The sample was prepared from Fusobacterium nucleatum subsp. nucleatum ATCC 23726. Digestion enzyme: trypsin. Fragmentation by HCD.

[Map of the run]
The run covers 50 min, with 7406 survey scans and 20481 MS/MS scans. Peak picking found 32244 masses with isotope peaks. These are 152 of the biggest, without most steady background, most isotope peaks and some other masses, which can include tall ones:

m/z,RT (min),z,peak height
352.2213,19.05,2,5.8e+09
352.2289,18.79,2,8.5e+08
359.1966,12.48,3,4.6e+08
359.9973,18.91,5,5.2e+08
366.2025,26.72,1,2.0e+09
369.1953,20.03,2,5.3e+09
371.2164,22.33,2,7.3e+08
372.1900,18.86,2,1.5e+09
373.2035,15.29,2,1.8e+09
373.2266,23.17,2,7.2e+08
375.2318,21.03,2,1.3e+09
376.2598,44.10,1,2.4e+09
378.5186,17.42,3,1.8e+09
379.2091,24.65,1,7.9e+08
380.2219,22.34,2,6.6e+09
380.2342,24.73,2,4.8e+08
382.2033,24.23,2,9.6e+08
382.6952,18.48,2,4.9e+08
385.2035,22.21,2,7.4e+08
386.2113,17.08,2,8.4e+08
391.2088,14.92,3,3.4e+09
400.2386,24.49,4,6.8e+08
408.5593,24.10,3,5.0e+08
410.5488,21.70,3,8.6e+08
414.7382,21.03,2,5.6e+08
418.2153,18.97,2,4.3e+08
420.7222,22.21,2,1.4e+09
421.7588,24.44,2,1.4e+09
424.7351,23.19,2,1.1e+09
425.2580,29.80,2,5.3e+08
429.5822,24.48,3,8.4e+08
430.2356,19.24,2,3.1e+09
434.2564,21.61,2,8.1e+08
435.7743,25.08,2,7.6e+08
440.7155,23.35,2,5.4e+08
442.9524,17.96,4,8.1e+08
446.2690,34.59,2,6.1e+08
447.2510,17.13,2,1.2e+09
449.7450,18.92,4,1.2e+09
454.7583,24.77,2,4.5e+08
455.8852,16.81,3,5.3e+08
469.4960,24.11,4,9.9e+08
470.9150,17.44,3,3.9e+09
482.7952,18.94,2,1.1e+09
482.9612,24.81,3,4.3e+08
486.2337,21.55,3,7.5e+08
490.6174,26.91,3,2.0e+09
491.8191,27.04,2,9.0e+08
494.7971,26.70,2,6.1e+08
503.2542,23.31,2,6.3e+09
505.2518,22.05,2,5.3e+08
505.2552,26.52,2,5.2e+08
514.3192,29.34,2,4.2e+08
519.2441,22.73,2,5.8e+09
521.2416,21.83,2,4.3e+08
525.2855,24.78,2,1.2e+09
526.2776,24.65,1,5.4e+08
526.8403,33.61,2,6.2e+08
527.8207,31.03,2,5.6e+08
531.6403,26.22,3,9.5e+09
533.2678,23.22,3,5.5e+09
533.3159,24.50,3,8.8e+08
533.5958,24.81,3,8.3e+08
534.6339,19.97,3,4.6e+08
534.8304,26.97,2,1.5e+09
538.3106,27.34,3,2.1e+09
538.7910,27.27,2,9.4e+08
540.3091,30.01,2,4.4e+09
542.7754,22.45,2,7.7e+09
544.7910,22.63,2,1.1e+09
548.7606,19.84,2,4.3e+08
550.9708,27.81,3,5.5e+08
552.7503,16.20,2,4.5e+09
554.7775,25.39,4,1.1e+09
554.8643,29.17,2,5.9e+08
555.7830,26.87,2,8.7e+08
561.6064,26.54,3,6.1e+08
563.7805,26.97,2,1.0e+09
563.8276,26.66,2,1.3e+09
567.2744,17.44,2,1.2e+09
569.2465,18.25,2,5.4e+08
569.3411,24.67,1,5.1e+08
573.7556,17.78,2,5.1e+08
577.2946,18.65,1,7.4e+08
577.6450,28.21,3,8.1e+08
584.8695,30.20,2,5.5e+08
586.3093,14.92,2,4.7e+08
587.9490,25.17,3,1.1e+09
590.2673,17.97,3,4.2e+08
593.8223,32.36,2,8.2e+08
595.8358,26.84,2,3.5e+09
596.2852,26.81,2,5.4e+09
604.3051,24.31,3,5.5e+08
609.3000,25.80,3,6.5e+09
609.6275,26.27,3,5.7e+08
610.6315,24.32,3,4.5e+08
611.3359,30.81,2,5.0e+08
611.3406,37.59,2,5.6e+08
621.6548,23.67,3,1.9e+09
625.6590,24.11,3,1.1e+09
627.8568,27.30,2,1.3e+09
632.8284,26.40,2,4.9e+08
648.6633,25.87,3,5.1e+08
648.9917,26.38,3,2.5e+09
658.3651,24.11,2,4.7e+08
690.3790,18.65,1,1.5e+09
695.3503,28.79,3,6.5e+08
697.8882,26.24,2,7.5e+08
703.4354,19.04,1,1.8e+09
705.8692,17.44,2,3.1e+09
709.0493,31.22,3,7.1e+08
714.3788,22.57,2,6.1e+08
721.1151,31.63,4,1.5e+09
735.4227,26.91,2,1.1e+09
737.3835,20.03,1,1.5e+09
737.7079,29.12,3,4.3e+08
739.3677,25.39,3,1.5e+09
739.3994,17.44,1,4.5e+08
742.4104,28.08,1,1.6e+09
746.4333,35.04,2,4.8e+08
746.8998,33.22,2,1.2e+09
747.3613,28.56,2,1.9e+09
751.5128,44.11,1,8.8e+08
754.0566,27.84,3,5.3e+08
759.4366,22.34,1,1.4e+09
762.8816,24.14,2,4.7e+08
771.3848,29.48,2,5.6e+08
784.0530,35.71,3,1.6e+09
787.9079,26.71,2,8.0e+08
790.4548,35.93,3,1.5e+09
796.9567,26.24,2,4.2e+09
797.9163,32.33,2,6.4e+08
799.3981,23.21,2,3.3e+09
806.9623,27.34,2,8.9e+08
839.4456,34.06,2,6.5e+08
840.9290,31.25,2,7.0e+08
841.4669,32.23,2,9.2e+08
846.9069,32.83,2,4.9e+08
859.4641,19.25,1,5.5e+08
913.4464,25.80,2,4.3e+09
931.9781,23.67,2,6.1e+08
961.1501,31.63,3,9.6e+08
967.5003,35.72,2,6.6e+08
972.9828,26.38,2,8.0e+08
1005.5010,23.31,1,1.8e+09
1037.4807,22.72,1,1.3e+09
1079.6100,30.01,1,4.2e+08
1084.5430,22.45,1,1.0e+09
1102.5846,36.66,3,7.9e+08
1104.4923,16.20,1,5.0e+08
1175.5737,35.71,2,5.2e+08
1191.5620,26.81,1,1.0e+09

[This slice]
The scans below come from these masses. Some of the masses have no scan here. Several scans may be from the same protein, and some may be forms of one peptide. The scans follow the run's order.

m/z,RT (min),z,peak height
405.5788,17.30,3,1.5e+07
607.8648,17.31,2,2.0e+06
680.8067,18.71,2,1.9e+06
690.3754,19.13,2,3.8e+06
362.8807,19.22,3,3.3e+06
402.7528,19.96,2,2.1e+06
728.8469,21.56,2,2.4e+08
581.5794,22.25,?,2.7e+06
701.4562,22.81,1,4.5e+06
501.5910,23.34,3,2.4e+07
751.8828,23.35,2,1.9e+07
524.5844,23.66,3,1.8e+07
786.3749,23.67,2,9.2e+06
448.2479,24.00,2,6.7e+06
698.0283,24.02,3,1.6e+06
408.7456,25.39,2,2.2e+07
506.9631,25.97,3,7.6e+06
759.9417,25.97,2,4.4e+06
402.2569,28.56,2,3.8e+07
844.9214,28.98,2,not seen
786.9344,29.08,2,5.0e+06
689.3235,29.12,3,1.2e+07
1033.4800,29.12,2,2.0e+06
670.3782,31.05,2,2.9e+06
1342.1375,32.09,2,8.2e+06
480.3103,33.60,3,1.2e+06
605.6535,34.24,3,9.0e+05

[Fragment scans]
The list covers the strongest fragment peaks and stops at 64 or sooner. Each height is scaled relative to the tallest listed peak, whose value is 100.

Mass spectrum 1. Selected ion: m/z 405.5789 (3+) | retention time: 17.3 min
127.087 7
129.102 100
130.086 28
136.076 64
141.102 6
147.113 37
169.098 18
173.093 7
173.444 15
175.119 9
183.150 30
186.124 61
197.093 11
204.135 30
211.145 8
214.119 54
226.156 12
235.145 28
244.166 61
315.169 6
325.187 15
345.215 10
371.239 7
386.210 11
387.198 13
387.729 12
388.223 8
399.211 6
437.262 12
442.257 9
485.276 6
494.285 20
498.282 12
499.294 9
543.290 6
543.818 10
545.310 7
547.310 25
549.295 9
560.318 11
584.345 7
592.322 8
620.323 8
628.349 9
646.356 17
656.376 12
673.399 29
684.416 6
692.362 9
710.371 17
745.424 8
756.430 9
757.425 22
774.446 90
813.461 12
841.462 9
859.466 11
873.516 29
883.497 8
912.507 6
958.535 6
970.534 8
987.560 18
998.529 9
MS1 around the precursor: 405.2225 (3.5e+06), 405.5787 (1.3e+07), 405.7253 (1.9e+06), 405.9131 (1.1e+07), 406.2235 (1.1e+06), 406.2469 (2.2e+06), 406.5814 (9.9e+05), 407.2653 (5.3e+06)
Annotation: 129.102: y1-H2O | 774.446: y6 | 147.113: y1 | 873.516: y7 | 673.399: y5 | 130.086: y1-NH3 | 757.425: y6-NH3 | 494.285: y8++ | 987.560: y8 | 325.187: b3-NH3 | 656.376: y5-NH3 | 387.729: y6++ | 437.262: y7++ | 560.318: y4 | 543.818: y9++ | 756.430: y6-H2O | 970.534: y8-NH3 | 211.145: b2-NH3 | 371.239: int. TLR | 485.276: y8-H2O++ | 543.290: y4-NH3 | 315.169: int. NVT
Best hit: KVNVTLRQEK, probability 99%
Protein: Probable dual-specificity RNA methyltransferase RlmN (rlmN, Q8RFZ9)

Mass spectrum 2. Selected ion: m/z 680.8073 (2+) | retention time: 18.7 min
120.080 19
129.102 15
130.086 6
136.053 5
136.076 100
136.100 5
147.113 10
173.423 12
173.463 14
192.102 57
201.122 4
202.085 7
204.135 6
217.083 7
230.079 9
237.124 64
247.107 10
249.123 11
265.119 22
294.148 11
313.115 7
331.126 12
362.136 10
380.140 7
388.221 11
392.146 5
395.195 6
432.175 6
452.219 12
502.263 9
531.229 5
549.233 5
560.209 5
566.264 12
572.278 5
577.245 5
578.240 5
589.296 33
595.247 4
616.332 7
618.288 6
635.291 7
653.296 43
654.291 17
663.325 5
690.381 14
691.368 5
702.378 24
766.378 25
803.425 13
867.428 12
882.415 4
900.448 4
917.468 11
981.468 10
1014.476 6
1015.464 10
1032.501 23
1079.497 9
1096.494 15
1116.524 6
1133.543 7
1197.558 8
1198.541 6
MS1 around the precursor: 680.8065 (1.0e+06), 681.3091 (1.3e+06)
Annotation: 136.076: Y immonium | 237.124: a2 | 653.296: y6 | 589.296: y6-CH4SO | 766.378: y7 | 702.378: y7-CH4SO | 1032.501: y10-CH4SO | 265.119: b2 | 1096.494: y10 | 129.102: y1-H2O | 803.425: y8-CH4SO | 331.126: int. TDN | 452.219: y4 | 867.428: y8 | 566.264: y5 | 294.148: y2 | 917.468: y9-CH4SO | 388.221: y4-CH4SO | 362.136: b3-H2O | 147.113: y1 | 247.107: b2-H2O | 981.468: y9 | 230.079: int. DN | 502.263: y5-CH4SO | 1197.558: y11 | 313.115: int. TDN-H2O | 635.291: y6-H2O | 1133.543: y11-CH4SO | 380.140: b3 | 217.083: int. TD | 432.175: int. TDNT | 130.086: y1-NH3 | 395.195: y3 | 549.233: y5-NH3 | 201.122: int. LS
Best hit: YTDNTLSNGTM(ox)K, probability 99%
Protein: MORN repeat protein (HMPREF0397_2085, D5RFV0)

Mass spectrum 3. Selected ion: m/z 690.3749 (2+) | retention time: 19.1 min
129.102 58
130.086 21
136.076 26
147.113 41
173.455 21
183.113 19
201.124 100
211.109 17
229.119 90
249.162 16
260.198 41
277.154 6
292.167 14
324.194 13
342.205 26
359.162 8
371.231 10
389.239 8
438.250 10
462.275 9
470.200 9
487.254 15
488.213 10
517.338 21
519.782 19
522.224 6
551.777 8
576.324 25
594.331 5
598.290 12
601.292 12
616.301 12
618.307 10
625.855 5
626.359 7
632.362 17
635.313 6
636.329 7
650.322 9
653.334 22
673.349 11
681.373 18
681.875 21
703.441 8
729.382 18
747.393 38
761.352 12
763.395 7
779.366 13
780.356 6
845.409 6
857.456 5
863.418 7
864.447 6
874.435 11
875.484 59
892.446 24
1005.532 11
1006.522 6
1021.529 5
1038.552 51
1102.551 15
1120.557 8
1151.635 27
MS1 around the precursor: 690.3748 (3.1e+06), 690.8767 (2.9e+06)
Annotation: 201.124: a2 | 229.119: b2 | 875.484: y7 | 129.102: y1-H2O | 1038.552: y8 | 260.198: y2 | 147.113: y1 | 747.393: y6 | 1151.635: y9 | 136.076: Y immonium | 342.205: b3 | 576.324: y9++ | 130.086: y1-NH3 | 517.338: y4 | 681.875: parent-H2O++ iso1 | 519.782: y8++ | 681.373: parent-H2O++ | 729.382: y6-H2O | 211.109: b2-H2O | 632.362: y5 | 249.162: int. LY-CO | 1102.551: b9-H2O | 487.254: b4-H2O | 292.167: int. YK | 324.194: b3-H2O | 371.231: y3-H2O | 438.250: y7++ | 551.777: b9-H2O++ | 389.239: y3 | 1120.557: b9 | 626.359: y10++ iso1 | 863.418: b7 | 522.224: int. YKDD | 845.409: b7-H2O | 277.154: int. LY | 1021.529: y8-NH3 | 625.855: y10++
Best hit: EVLYKDDKEIK, probability 99%
Protein: MORN repeat protein (HMPREF0397_2085, D5RFV0)

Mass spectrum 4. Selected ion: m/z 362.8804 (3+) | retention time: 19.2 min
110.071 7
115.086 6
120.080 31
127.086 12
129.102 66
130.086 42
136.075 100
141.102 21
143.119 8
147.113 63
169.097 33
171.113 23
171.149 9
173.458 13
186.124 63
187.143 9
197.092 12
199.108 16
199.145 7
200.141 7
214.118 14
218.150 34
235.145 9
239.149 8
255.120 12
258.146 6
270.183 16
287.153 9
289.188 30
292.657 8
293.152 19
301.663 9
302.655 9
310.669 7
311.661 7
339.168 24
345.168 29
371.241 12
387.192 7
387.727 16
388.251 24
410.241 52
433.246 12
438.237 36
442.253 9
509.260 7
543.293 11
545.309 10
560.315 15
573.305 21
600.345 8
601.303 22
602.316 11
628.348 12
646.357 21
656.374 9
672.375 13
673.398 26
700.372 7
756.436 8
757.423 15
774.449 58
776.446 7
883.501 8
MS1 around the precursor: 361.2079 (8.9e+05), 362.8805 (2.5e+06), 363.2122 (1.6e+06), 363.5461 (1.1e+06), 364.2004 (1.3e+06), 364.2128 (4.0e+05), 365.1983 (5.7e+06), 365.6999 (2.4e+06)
Against scan 1, this peptide measures about 128.10 Da lighter. The peaks in common include scan 1's y1, y4, y5, y6 and y6++.
Annotation: 129.102: y1-H2O | 186.124: a2 | 147.113: y1 | 774.449: y6 | 130.086: y1-NH3 | 673.398: y5 | 387.727: y6++ | 560.315: y4 | 757.423: y6-NH3 | 214.118: b2 | 371.241: int. TLR | 197.092: b2-NH3 | 543.293: y4-NH3 | 656.374: y5-NH3 | 756.436: y6-H2O | 387.192: y3-NH3 | 258.146: y2-H2O
Best hit: VNVTLRQEK, probability 99%
Protein: Probable dual-specificity RNA methyltransferase RlmN (rlmN, Q8RFZ9)

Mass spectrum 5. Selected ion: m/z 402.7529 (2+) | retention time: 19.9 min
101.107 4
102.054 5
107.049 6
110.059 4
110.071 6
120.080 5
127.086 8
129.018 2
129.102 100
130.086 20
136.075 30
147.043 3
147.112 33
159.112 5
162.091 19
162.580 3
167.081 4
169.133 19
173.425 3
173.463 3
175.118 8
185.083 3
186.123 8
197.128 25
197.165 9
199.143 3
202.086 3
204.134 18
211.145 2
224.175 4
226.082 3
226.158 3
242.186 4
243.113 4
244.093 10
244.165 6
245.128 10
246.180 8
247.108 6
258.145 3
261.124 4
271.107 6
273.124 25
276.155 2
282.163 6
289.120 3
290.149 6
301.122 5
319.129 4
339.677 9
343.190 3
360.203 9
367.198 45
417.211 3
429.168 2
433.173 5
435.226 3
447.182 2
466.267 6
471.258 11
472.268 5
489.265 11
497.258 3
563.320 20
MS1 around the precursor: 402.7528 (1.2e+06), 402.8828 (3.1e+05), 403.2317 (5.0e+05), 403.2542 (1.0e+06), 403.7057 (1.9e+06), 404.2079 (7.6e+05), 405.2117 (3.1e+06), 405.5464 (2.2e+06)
Annotation: 129.102: y1-H2O | 367.198: y3 | 147.112: y1 | 136.075: Y immonium | 130.086: y1-NH3 | 563.320: y5 | 204.134: y2 | 186.123: y2-H2O | 282.163: y5++ | 466.267: y4 | 242.186: b2 | 224.175: b2-H2O | 101.107: a1 | 417.211: int. PVYG | 211.145: b4-NH3++
Best hit: KLPVYGK, probability 98%
Protein: dTDP-glucose 4,6-dehydratase (rfbB, D5RFF1)

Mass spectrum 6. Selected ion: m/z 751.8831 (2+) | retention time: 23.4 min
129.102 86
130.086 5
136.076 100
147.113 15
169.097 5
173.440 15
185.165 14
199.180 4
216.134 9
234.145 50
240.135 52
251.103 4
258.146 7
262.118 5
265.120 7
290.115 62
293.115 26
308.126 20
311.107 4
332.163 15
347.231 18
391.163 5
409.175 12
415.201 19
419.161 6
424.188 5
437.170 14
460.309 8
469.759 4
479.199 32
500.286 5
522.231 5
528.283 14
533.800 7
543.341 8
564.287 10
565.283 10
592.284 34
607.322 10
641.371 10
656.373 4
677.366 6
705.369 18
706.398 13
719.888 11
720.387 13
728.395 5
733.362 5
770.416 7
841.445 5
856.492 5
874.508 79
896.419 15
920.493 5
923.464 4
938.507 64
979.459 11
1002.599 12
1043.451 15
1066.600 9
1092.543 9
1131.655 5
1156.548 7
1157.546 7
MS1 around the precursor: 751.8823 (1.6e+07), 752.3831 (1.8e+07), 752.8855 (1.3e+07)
Annotation: 136.076: Y immonium | 129.102: y1-H2O | 874.508: y8-CH4SO | 938.507: y8 | 290.115: b3-H2O | 240.135: int. EK-H2O | 234.145: y2 | 592.284: int. PAYM(ox)I | 479.199: int. PAYM(ox) | 293.115: int. YE | 308.126: b3 | 705.369: int. PAYM(ox)II | 347.231: y3 | 332.163: int. PAY | 896.419: b8 | 1043.451: b9 | 147.113: y1 | 437.170: b4 | 720.387: parent-CH4SO++ iso1 | 409.175: a4 | 1002.599: y9-CH4SO | 719.888: parent-CH4SO++ | 979.459: b9-CH4SO | 1066.600: y9 | 216.134: y2-H2O | 1092.543: b10-CH4SO | 460.309: y4 | 258.146: int. EK | 770.416: y6 | 1157.546: b10 iso1 | 265.120: int. YE-CO | 533.800: y9++ | 1156.548: b10 | 419.161: b4-H2O | 130.086: y1-NH3 | 841.445: y7 | 522.231: b9++ | 733.362: b7 | 920.493: y8-H2O | 169.097: int. PA | 469.759: y8++ | 311.107: int. YM(ox) | 251.103: int. SY
Best hit: GSYEKPAYM(ox)IISK, probability 99%
Protein: MORN repeat protein (HMPREF0397_2085, D5RFV0)

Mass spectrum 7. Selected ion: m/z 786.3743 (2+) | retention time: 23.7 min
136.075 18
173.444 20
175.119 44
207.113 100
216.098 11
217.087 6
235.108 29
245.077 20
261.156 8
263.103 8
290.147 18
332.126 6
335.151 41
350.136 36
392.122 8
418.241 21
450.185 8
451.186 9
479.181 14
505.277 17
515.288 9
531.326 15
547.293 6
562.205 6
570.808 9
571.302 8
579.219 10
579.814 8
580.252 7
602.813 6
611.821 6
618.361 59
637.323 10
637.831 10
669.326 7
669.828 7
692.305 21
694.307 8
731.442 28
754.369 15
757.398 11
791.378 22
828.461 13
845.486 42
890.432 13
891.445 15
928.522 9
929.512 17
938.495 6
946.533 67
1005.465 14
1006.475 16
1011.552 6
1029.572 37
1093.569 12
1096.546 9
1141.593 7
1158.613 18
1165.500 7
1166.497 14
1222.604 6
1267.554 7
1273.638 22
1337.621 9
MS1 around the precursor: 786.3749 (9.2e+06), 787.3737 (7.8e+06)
Annotation: 207.113: a2 | 946.533: y8 | 618.361: y5 | 175.119: y1 | 845.486: y7 | 1029.572: y9-CH4SO | 350.136: b3 | 235.108: b2 | 731.442: y6 | 1273.638: y11-CH4SO | 418.241: y3 | 245.077: int. DE | 290.147: y2 | 1158.613: y10-CH4SO | 929.512: y8-NH3 | 531.326: y4 | 754.369: parent-CH4SO++ | 479.181: b4 | 828.461: y7-NH3 | 1093.569: y9 | 216.098: int. TN | 637.323: y11-CH4SO++ | 1337.621: y11 | 515.288: y9-CH4SO++ | 928.522: y8-H2O | 451.186: a4 | 263.103: int. FD | 669.828: y11++ iso1 | 669.326: y11++ | 1222.604: y10 | 602.813: y10-H2O++ | 547.293: y9++ | 332.126: b3-H2O
Best hit: SFDEM(ox)TNLSLKDR, probability 99%
Protein: Probable dual-specificity RNA methyltransferase RlmN (rlmN, Q8RFZ9)
Probably co-isolated: TSNTC(cam)DVVLEDC(cam)R, 2+, precursor 784.84. Ions: 335.151: y2 | 579.219: y4 | 692.305: y5 | 791.378: y6 | 1005.465: y8 | 1165.500: y9

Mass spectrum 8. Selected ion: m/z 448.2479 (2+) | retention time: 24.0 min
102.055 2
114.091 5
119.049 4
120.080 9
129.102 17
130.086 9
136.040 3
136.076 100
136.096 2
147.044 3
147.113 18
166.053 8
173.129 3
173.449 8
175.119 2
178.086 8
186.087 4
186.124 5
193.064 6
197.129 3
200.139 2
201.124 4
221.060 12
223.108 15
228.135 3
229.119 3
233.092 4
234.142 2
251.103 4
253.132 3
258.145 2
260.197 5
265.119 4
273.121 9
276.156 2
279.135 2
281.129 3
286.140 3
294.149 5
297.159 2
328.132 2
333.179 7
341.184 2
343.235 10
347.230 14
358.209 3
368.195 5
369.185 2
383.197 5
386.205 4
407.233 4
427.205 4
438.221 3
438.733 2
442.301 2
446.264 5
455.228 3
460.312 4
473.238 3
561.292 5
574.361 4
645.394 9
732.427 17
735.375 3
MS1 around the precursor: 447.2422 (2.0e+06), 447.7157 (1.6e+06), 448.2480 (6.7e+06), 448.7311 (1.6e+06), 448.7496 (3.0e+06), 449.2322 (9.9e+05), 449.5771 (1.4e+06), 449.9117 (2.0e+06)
Annotation: 136.076: Y immonium | 147.113: y1 | 129.102: y1-H2O | 732.427: y7 | 223.108: a2 | 347.230: y3 | 273.121: int. SAN | 130.086: y1-NH3 | 645.394: y6 | 260.197: y2 | 294.149: a3 | 201.124: int. IS | 186.087: int. AN | 386.205: int. SANI | 574.361: y5 | 233.092: b2-H2O | 460.312: y4 | 251.103: b2 | 173.129: int. IS-CO | 228.135: int. NI | 442.301: y4-H2O | 200.139: int. NI-CO
Best hit: YSANISLK, probability 99%
Protein: MORN repeat protein (HMPREF0397_2085, D5RFV0)

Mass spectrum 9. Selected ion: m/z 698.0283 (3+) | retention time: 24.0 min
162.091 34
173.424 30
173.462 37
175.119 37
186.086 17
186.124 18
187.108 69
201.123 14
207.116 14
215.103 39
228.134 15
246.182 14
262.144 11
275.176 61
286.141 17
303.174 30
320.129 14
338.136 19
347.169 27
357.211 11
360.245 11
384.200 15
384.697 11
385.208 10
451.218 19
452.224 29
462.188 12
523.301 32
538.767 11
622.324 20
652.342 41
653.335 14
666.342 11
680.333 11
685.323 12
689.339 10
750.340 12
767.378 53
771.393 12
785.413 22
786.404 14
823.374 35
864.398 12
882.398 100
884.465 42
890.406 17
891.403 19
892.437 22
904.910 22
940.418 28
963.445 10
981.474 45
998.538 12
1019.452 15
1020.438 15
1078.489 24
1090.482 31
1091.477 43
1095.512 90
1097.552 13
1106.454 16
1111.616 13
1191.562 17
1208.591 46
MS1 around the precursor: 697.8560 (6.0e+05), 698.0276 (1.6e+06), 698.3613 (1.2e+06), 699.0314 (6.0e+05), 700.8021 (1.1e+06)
Annotation: 882.398: y7 | 1095.512: y9 | 767.378: y6 | 1208.591: y10 | 981.474: y8 | 652.342: y5 | 175.119: y1 | 523.301: y4 | 1078.489: y9-NH3 | 785.413: b7 | 1191.562: y10-NH3 | 384.200: b7-H2O++ | 1111.616: b10 | 750.340: y6-NH3 | 864.398: y7-H2O | 384.697: b7-NH3++ | 357.211: b3 | 689.339: y12-NH3++ | 963.445: y8-H2O
Best hit: LKDINNSVINVDDEYGKR, probability 99%
Protein: UDP-N-acetylmuramoyl-L-alanyl-D-glutamate--2,6-diaminopimelate ligase (murE, Q8R635)

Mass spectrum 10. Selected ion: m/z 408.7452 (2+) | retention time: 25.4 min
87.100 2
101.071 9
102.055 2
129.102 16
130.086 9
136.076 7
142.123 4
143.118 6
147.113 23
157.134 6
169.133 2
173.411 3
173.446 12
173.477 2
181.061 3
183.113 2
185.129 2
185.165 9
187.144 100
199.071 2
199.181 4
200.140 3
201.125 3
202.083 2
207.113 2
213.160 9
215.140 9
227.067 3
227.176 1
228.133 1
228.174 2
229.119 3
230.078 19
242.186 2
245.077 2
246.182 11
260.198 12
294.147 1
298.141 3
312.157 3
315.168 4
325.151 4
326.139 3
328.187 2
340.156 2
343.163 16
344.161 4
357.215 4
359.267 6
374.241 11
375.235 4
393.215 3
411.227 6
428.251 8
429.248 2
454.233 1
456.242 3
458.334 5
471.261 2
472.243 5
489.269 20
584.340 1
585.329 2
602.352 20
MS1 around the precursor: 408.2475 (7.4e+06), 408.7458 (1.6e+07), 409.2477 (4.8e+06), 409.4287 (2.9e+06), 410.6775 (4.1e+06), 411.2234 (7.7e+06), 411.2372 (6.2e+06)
Annotation: 187.144: a2 | 147.113: y1 | 489.269: y4 | 602.352: y5 | 230.078: int. DN | 129.102: y1-H2O | 343.163: int. IDN | 260.198: y2 | 374.241: y3 | 215.140: b2 | 130.086: y1-NH3 | 472.243: y4-NH3 | 357.215: y3-NH3 | 199.181: int. II-CO | 229.119: int. ID | 200.140: int. NL-CO | 201.125: int. ID-CO | 585.329: y5-NH3 | 242.186: y2-H2O | 471.261: y4-H2O | 202.083: int. DN-CO | 227.176: int. II | 228.133: int. NL | 584.340: y5-H2O
Best hit: TIIDNLK, probability 90%
Protein: Conjugal transfer protein TraG (EII28_10045, A0A3P1VNH0)

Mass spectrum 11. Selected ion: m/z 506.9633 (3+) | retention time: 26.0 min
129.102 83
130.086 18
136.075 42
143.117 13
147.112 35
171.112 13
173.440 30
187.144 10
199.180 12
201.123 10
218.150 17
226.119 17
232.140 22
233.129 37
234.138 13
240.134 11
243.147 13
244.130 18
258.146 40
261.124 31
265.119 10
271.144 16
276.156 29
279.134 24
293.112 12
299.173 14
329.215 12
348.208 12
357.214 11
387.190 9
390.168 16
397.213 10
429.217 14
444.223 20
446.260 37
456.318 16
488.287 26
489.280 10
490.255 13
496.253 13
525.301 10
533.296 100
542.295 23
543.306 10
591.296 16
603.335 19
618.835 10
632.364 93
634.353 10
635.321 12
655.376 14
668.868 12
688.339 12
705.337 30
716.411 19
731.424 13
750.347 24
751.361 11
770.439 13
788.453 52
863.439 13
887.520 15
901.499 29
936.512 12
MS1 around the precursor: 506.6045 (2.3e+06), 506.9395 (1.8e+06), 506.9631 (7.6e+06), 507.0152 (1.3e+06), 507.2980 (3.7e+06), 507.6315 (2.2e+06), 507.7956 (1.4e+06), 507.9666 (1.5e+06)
Annotation: 533.296: y5 | 632.364: y6 | 129.102: y1-H2O | 788.453: b8 | 258.146: y2-H2O | 446.260: y4 | 147.112: y1 | 276.156: y2 | 130.086: y1-NH3 | 244.130: int. SGV | 226.119: int. SGV-H2O | 456.318: b4 | 887.520: b9 | 731.424: b7 | 770.439: b8-H2O | 357.214: b7-H2O++ | 387.190: int. SGIE
Best hit: KITISTSGVVSGIEK, probability 99%
Protein: Probable dual-specificity RNA methyltransferase RlmN (rlmN, Q8RFZ9)

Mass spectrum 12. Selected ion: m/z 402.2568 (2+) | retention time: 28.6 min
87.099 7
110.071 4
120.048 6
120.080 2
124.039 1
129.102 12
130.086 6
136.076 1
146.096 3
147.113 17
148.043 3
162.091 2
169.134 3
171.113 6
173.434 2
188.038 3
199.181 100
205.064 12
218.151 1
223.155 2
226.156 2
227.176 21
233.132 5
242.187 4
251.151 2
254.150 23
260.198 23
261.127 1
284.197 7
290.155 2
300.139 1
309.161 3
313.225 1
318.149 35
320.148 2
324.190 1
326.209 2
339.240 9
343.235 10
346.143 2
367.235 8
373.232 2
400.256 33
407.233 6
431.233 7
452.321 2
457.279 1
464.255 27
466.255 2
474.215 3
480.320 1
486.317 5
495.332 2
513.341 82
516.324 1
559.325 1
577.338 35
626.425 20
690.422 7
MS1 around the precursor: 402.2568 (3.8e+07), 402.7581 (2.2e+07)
Annotation: 199.181: a2 | 513.341: y5-CH4SO | 318.149: int. LGM(ox) | 577.338: y5 | 400.256: y4-CH4SO | 464.255: y4 | 260.198: y2 | 227.176: b2 | 626.425: y6-CH4SO | 147.113: y1 | 205.064: int. GM(ox) | 129.102: y1-H2O | 343.235: y3-CH4SO | 690.422: y6 | 284.197: int. LLG | 431.233: int. LLGM(ox) | 407.233: y3 | 130.086: y1-NH3 | 171.113: int. LG | 233.132: int. M(ox)I-CO | 242.187: y2-H2O | 261.127: int. M(ox)I | 480.320: b5-CH4SO
Best hit: LLLGM(ox)IK, probability 99%
Protein: MORN repeat protein (HMPREF0397_2085, D5RFV0)

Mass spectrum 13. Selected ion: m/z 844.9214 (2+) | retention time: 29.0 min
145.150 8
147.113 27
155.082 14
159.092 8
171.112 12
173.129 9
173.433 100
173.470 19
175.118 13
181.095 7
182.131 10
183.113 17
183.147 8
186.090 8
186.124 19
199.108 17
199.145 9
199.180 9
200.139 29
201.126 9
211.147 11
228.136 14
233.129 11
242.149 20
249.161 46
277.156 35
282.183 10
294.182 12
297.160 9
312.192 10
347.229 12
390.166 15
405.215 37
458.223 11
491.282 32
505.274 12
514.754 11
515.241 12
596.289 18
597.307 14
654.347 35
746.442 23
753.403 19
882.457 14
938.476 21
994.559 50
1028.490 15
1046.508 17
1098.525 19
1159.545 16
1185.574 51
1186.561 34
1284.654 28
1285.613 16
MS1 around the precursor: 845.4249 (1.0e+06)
Annotation: 1185.574: y11 | 249.161: a2 | 405.215: b3 | 277.156: b2 | 654.347: y6 | 491.282: y5 | 1284.654: y12 | 147.113: y1 | 753.403: y7 | 1098.525: y10 | 882.457: y8 | 347.229: y3
Best hit: YLQVSTDEVYGSLSK, probability 99%
Protein: dTDP-glucose 4,6-dehydratase (rfbB, D5RFF1)

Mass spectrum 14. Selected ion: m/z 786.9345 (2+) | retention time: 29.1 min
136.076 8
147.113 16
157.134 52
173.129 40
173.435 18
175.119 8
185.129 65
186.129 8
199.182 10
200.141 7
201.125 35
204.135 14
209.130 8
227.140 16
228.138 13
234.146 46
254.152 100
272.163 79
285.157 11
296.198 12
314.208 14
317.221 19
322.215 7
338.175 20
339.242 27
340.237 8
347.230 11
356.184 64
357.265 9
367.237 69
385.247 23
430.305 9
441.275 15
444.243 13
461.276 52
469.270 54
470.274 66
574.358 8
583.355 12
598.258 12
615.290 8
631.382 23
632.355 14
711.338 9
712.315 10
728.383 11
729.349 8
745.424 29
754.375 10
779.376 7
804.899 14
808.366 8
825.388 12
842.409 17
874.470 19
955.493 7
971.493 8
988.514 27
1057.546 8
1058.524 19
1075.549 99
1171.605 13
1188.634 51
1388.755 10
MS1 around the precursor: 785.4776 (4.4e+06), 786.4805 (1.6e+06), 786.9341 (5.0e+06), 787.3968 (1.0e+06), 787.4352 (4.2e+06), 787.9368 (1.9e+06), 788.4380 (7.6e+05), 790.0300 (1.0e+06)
Annotation: 254.152: b3-H2O | 1075.549: y10 | 272.163: b3 | 367.237: b4-H2O | 185.129: b2 | 461.276: y4 | 157.134: a2 | 1188.634: y11 | 234.146: y2 | 173.129: int. LS-CO | 201.125: int. LS | 745.424: y7 | 988.514: y9 | 631.382: y6 | 385.247: b4 | 1058.524: y10-NH3 | 874.470: y8 | 147.113: y1 | 314.208: int. LSI | 228.138: int. IN | 1171.605: y11-NH3 | 444.243: y4-NH3 | 296.198: int. LSI-H2O | 347.230: y3 | 285.157: int. NGI | 1388.755: y13 | 1057.546: y10-H2O | 574.358: y5 | 971.493: y9-NH3 | 200.141: int. IN-CO
Best hit: ALSIISNENGINISK, probability 99%
Protein: Probable dual-specificity RNA methyltransferase RlmN (rlmN, Q8RFZ9)

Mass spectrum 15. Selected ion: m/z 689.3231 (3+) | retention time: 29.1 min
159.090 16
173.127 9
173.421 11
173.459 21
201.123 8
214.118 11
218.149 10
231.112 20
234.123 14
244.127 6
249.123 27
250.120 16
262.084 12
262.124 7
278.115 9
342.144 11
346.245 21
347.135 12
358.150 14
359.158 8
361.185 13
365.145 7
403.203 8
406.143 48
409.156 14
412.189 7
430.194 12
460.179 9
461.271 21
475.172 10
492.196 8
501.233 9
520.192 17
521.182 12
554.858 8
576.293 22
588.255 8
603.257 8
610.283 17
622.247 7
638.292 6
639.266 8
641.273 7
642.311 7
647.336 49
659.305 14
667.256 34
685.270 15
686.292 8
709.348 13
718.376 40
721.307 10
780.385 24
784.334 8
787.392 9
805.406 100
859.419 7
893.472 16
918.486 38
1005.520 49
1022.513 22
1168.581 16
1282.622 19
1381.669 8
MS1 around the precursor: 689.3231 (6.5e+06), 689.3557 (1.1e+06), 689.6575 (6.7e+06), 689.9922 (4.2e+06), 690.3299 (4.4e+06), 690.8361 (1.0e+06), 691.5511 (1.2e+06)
Annotation: 805.406: y8 | 1005.520: y10 | 647.336: y6 | 406.143: b3-H2O | 718.376: y7 | 918.486: y9 | 667.256: b5-H2O | 249.123: a2 | 576.293: y5 | 346.245: y3 | 461.271: y4 | 1282.622: y12 | 520.192: b4-H2O | 1168.581: y11 | 250.120: int. NY-CO | 685.270: b5 | 409.156: int. FM(ox)N | 361.185: int. NFV | 430.194: int. ADDK | 347.135: int. NYS-H2O | 262.084: int. M(ox)N | 214.118: int. VN | 218.149: y2 | 278.115: int. NY | 787.392: y8-H2O | 784.334: b6 | 403.203: y8++ | 201.123: y2-NH3 | 359.158: int. DDK | 365.145: int. NYS | 244.127: int. DK
Best hit: EFM(ox)NFVNYSLSAADDKAK, probability 99%
Protein: MORN repeat protein (HMPREF0397_2085, D5RFV0)

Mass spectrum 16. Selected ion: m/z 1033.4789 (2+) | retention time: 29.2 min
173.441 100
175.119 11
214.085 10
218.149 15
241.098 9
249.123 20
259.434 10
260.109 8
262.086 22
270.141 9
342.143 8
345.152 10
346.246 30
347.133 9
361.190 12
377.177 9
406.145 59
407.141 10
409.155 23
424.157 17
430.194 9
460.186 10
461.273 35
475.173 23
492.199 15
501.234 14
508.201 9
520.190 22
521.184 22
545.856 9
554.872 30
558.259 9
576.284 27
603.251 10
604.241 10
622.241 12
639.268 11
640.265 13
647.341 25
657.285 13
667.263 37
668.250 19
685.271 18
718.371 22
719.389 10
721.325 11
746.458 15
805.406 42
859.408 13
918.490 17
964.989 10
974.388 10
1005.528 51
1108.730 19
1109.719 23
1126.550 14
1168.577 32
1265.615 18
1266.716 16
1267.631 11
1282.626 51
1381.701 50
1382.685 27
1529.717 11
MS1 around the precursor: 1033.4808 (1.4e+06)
Same neutral mass as scan 15, at another charge and at about the same time. Shared peaks include scan 15's y4, y6, y7, y8, y9, y10, y11 and y12.
Annotation: 406.145: b3-H2O | 1282.626: y12 | 1005.528: y10 | 1381.701: y13 | 805.406: y8 | 667.263: b5-H2O | 461.273: y4 | 1168.577: y11 | 346.246: y3 | 576.284: y11-NH3++ | 647.341: y6 | 409.155: int. FM(ox)N | 262.086: int. M(ox)N | 520.190: b4-H2O | 718.371: y7 | 249.123: a2 | 668.250: b5-NH3 | 1265.615: y12-NH3 | 685.271: b5 | 424.157: b3 | 918.490: y9 | 218.149: y2 | 361.190: int. NFV | 430.194: int. ADDK
Best hit: EFM(ox)NFVNYSLSAADDKAK, probability 99%
Protein: MORN repeat protein (HMPREF0397_2085, D5RFV0)

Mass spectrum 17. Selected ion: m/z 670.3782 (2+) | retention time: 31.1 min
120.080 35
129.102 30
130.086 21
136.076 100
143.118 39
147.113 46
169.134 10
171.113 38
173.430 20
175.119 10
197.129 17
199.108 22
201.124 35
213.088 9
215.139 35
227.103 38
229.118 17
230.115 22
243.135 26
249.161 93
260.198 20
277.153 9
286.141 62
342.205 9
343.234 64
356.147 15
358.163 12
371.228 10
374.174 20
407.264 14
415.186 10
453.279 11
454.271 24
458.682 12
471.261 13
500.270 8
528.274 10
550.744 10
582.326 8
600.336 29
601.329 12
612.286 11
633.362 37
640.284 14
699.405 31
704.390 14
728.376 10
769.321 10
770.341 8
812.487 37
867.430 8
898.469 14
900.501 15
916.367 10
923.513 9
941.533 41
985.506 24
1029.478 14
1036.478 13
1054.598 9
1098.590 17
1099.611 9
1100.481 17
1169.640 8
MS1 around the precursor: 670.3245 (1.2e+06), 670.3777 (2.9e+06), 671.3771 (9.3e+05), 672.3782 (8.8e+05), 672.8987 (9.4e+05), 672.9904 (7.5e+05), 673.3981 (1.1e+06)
Annotation: 343.234: y3 | 286.141: b3 | 147.113: y1 | 941.533: y8 | 143.118: a2 | 171.113: b2 | 812.487: y7 | 699.405: y6 | 129.102: y1-H2O | 600.336: y5 | 454.271: y4-NH3 | 130.086: y1-NH3 | 358.163: int. DIE | 453.279: y4-H2O | 342.205: int. LDI | 923.513: y8-H2O | 1169.640: y10 | 582.326: y5-H2O
Best hit: GLDIELVEQPVK, probability 99%
Protein: Dipeptide epimerase (catB, D5RB80)

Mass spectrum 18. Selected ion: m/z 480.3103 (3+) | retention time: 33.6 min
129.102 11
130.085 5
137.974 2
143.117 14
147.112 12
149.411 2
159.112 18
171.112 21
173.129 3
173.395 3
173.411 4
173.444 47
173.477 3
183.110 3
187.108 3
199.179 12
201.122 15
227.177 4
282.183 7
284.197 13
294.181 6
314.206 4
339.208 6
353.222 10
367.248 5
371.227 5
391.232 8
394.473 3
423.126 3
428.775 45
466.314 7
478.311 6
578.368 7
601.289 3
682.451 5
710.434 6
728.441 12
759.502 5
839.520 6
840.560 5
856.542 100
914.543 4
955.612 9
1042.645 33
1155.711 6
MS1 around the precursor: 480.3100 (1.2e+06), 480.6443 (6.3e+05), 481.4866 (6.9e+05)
Annotation: 856.542: y7 | 428.775: y7++ | 1042.645: y9 | 171.112: b2 | 159.112: int. SV-CO | 201.122: int. IS | 143.117: a2 | 284.197: b3 | 147.112: y1 | 199.179: int. II-CO | 129.102: y1-H2O | 955.612: y8 | 391.232: y3 | 466.314: b9-H2O++ | 578.368: y10++ | 478.311: y8++ | 710.434: int. PLRVPF | 294.181: y2 | 839.520: y7-NH3 | 367.248: int. PLR | 130.085: y1-NH3 | 371.227: int. GIIS | 314.206: int. IIS | 227.177: int. II | 187.108: int. SV | 173.129: int. IS-CO
Best hit: LGIISVPLRVPFK, probability 99%
Protein: Dipeptide epimerase (catB, D5RB80)

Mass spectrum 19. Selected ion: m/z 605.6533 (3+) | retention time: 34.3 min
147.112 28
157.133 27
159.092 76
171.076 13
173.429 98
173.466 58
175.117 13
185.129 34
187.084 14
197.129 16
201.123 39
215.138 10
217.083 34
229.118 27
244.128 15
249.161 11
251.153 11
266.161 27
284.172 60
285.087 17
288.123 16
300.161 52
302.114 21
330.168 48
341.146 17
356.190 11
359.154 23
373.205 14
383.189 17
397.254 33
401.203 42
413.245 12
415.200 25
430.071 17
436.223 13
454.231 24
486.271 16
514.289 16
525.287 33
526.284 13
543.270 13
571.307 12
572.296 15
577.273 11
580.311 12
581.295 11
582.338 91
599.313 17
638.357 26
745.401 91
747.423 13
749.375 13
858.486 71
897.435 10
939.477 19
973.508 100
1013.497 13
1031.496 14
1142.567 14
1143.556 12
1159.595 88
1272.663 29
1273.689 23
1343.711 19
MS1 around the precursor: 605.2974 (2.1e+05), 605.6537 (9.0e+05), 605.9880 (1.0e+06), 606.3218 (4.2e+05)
Annotation: 973.508: y8 | 582.338: y5 | 745.401: y6 | 1159.595: y9 | 159.092: W immonium | 858.486: y7 | 284.172: y2 | 330.168: int. TDI | 401.203: int. ATDI | 201.123: int. DI-CO | 217.083: int. TD | 185.129: int. IA | 397.254: y3 | 1272.663: y10 | 147.112: y1 | 157.133: int. IA-CO | 266.161: y2-H2O | 229.118: int. DI | 638.357: b7-H2O | 415.200: int. LWD | 454.231: b5-H2O | 359.154: b4 | 302.114: int. WD | 1343.711: y11 | 341.146: b4-H2O | 244.128: b3 | 373.205: y6++ | 1142.567: y9-NH3 | 543.270: b6
Best hit: AATDIALWDLYGQLHK, probability 99%
Protein: Dipeptide epimerase (catB, D5RB80)

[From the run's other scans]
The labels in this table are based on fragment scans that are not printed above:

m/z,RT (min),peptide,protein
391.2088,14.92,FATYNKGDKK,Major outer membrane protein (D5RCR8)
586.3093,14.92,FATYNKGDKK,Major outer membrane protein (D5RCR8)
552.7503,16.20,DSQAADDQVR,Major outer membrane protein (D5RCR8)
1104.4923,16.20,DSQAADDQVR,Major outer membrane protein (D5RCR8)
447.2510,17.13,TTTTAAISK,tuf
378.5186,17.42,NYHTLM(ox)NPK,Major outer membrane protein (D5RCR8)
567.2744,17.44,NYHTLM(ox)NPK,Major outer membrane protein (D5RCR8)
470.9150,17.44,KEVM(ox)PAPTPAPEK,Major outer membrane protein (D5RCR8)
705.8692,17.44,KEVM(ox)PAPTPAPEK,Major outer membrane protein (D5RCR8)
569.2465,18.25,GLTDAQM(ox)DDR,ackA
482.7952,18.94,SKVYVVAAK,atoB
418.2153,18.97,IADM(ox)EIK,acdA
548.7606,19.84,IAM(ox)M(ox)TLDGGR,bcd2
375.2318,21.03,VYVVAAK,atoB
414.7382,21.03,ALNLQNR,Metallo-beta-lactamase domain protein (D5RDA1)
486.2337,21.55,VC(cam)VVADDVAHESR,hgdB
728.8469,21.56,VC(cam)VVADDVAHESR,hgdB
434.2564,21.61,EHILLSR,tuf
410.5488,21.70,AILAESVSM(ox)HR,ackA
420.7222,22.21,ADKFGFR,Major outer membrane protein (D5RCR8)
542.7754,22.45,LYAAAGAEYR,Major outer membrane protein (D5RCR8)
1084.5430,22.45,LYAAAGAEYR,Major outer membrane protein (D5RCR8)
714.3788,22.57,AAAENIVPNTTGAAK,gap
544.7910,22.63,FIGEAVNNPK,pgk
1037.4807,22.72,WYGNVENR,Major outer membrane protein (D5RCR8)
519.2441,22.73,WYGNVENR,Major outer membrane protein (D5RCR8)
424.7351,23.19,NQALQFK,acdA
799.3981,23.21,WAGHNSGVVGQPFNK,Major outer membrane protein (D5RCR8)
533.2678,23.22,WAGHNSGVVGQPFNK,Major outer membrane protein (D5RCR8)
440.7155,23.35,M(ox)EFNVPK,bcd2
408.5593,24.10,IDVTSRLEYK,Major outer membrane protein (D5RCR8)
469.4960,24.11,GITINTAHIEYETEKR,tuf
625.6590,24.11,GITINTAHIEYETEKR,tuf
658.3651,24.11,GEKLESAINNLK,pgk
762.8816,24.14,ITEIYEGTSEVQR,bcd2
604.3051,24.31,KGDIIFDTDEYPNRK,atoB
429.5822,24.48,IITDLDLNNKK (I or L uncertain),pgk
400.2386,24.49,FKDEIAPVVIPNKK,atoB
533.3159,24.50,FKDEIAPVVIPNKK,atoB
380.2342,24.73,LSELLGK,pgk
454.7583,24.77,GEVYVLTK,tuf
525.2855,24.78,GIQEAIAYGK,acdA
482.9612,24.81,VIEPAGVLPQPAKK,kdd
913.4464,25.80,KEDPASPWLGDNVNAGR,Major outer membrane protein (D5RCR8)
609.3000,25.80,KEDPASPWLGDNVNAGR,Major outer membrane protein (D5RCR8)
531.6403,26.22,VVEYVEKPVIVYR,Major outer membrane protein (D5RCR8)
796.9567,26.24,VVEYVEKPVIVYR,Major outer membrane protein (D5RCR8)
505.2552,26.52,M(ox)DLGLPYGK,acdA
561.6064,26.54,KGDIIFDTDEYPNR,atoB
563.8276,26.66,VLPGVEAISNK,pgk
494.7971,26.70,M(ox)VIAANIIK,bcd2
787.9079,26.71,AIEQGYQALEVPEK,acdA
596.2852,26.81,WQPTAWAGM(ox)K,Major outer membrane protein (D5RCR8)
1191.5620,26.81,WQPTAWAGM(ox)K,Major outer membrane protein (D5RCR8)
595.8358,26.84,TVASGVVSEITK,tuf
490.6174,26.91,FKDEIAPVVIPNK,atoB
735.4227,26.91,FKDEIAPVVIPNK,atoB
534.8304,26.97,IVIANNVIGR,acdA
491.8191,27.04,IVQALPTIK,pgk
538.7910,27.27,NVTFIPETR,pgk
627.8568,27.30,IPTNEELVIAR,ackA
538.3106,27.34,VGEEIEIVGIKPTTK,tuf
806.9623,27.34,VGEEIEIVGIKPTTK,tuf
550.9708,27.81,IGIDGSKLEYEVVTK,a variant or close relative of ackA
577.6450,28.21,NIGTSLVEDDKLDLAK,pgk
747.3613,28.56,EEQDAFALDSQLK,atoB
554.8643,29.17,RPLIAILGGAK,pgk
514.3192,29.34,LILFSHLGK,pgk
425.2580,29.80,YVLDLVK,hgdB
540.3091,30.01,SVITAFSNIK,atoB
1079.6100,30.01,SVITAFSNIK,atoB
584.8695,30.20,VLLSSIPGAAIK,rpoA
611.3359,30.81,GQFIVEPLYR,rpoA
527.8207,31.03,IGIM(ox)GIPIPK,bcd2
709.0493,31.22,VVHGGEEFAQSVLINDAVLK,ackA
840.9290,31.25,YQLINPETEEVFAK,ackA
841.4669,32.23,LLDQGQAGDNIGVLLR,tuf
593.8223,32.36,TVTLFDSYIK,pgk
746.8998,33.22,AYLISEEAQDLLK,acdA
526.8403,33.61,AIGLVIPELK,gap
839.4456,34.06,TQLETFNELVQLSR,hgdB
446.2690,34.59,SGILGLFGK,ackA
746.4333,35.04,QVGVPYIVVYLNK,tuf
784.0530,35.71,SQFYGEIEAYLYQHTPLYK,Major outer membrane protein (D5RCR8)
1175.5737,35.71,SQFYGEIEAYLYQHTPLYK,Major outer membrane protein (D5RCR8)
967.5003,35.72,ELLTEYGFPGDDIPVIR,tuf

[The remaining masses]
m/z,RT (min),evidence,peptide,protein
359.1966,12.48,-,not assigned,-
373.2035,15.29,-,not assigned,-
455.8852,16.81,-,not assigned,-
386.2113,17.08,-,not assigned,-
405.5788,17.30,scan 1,KVNVTLRQEK,rlmN
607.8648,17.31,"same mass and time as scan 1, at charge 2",KVNVTLRQEK,rlmN
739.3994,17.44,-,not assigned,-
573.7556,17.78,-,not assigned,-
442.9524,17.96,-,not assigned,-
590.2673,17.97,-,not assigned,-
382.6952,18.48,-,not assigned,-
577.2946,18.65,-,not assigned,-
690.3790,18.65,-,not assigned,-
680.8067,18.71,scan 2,YTDNTLSNGTM(ox)K,MORN repeat protein (D5RFV0)
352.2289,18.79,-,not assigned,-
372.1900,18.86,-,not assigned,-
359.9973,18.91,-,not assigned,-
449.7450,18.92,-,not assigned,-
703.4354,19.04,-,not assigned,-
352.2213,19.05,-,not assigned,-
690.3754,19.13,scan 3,EVLYKDDKEIK,MORN repeat protein (D5RFV0)
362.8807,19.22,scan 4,VNVTLRQEK,rlmN
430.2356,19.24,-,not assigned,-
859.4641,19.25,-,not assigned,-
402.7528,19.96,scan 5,KLPVYGK,rfbB
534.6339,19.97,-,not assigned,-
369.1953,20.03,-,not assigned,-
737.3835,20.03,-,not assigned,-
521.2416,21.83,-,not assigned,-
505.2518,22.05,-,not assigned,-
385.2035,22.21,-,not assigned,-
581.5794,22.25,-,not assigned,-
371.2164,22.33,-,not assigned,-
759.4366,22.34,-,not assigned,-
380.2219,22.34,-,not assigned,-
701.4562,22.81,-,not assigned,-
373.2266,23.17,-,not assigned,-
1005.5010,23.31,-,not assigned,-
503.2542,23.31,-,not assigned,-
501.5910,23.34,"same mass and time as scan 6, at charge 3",GSYEKPAYM(ox)IISK,MORN repeat protein (D5RFV0)
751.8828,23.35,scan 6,GSYEKPAYM(ox)IISK,MORN repeat protein (D5RFV0)
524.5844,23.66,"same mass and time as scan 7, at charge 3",SFDEM(ox)TNLSLKDR,rlmN
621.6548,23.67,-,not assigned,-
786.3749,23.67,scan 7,SFDEM(ox)TNLSLKDR,rlmN
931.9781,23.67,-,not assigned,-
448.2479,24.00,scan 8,YSANISLK,MORN repeat protein (D5RFV0)
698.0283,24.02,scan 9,LKDINNSVINVDDEYGKR,murE
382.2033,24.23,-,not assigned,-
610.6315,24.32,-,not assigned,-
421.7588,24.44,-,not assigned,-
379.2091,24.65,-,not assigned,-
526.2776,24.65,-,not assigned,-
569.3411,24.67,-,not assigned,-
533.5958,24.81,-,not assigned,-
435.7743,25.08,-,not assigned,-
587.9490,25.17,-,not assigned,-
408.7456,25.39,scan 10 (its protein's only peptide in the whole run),TIIDNLK,Conjugal transfer protein TraG (A0A3P1VNH0) (rests on one peptide)
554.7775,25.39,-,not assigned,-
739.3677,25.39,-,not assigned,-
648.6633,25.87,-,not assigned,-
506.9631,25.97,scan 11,KITISTSGVVSGIEK,rlmN
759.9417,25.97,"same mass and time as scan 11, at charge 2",KITISTSGVVSGIEK,rlmN
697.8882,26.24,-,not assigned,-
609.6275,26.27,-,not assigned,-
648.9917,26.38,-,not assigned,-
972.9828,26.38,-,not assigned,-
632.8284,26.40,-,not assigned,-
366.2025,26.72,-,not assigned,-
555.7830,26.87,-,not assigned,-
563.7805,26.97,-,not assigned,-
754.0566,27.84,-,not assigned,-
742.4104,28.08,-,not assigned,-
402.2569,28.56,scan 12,LLLGM(ox)IK,MORN repeat protein (D5RFV0)
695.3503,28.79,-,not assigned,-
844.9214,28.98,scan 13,YLQVSTDEVYGSLSK,rfbB
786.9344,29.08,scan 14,ALSIISNENGINISK,rlmN
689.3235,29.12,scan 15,EFM(ox)NFVNYSLSAADDKAK,MORN repeat protein (D5RFV0)
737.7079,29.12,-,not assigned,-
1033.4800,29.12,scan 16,EFM(ox)NFVNYSLSAADDKAK,MORN repeat protein (D5RFV0)
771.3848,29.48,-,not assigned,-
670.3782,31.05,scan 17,GLDIELVEQPVK,catB
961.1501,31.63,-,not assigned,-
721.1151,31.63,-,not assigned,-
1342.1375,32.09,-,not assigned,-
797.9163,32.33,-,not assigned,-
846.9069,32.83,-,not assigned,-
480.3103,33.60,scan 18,LGIISVPLRVPFK,catB
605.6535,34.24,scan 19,AATDIALWDLYGQLHK,catB
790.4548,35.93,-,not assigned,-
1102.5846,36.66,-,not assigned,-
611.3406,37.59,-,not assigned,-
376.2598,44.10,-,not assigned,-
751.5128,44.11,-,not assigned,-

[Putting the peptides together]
- Scans 1, 4, 7, 11 and 14: 5 peptides of Probable dual-specificity RNA methyltransferase RlmN (rlmN, Q8RFZ9). These scans cover residues 44-56, 183-197, 199-213 and 329-338 of its 358 residues.
- Scans 2, 3, 6, 8, 12, 15 and 16: 6 peptides of MORN repeat protein (HMPREF0397_2085, D5RFV0). These scans cover residues 43-49, 75-82, 104-121, 128-140, 238-249 and 330-340 of its 343 residues.
- Scans 5 and 13: 2 peptides of dTDP-glucose 4,6-dehydratase (rfbB, D5RFF1). These scans cover residues 136-150 and 248-254 of its 400 residues.
- Scans 17, 18 and 19: 3 peptides of Dipeptide epimerase (catB, D5RB80). These scans cover residues 26-38, 119-134 and 229-240 of its 381 residues.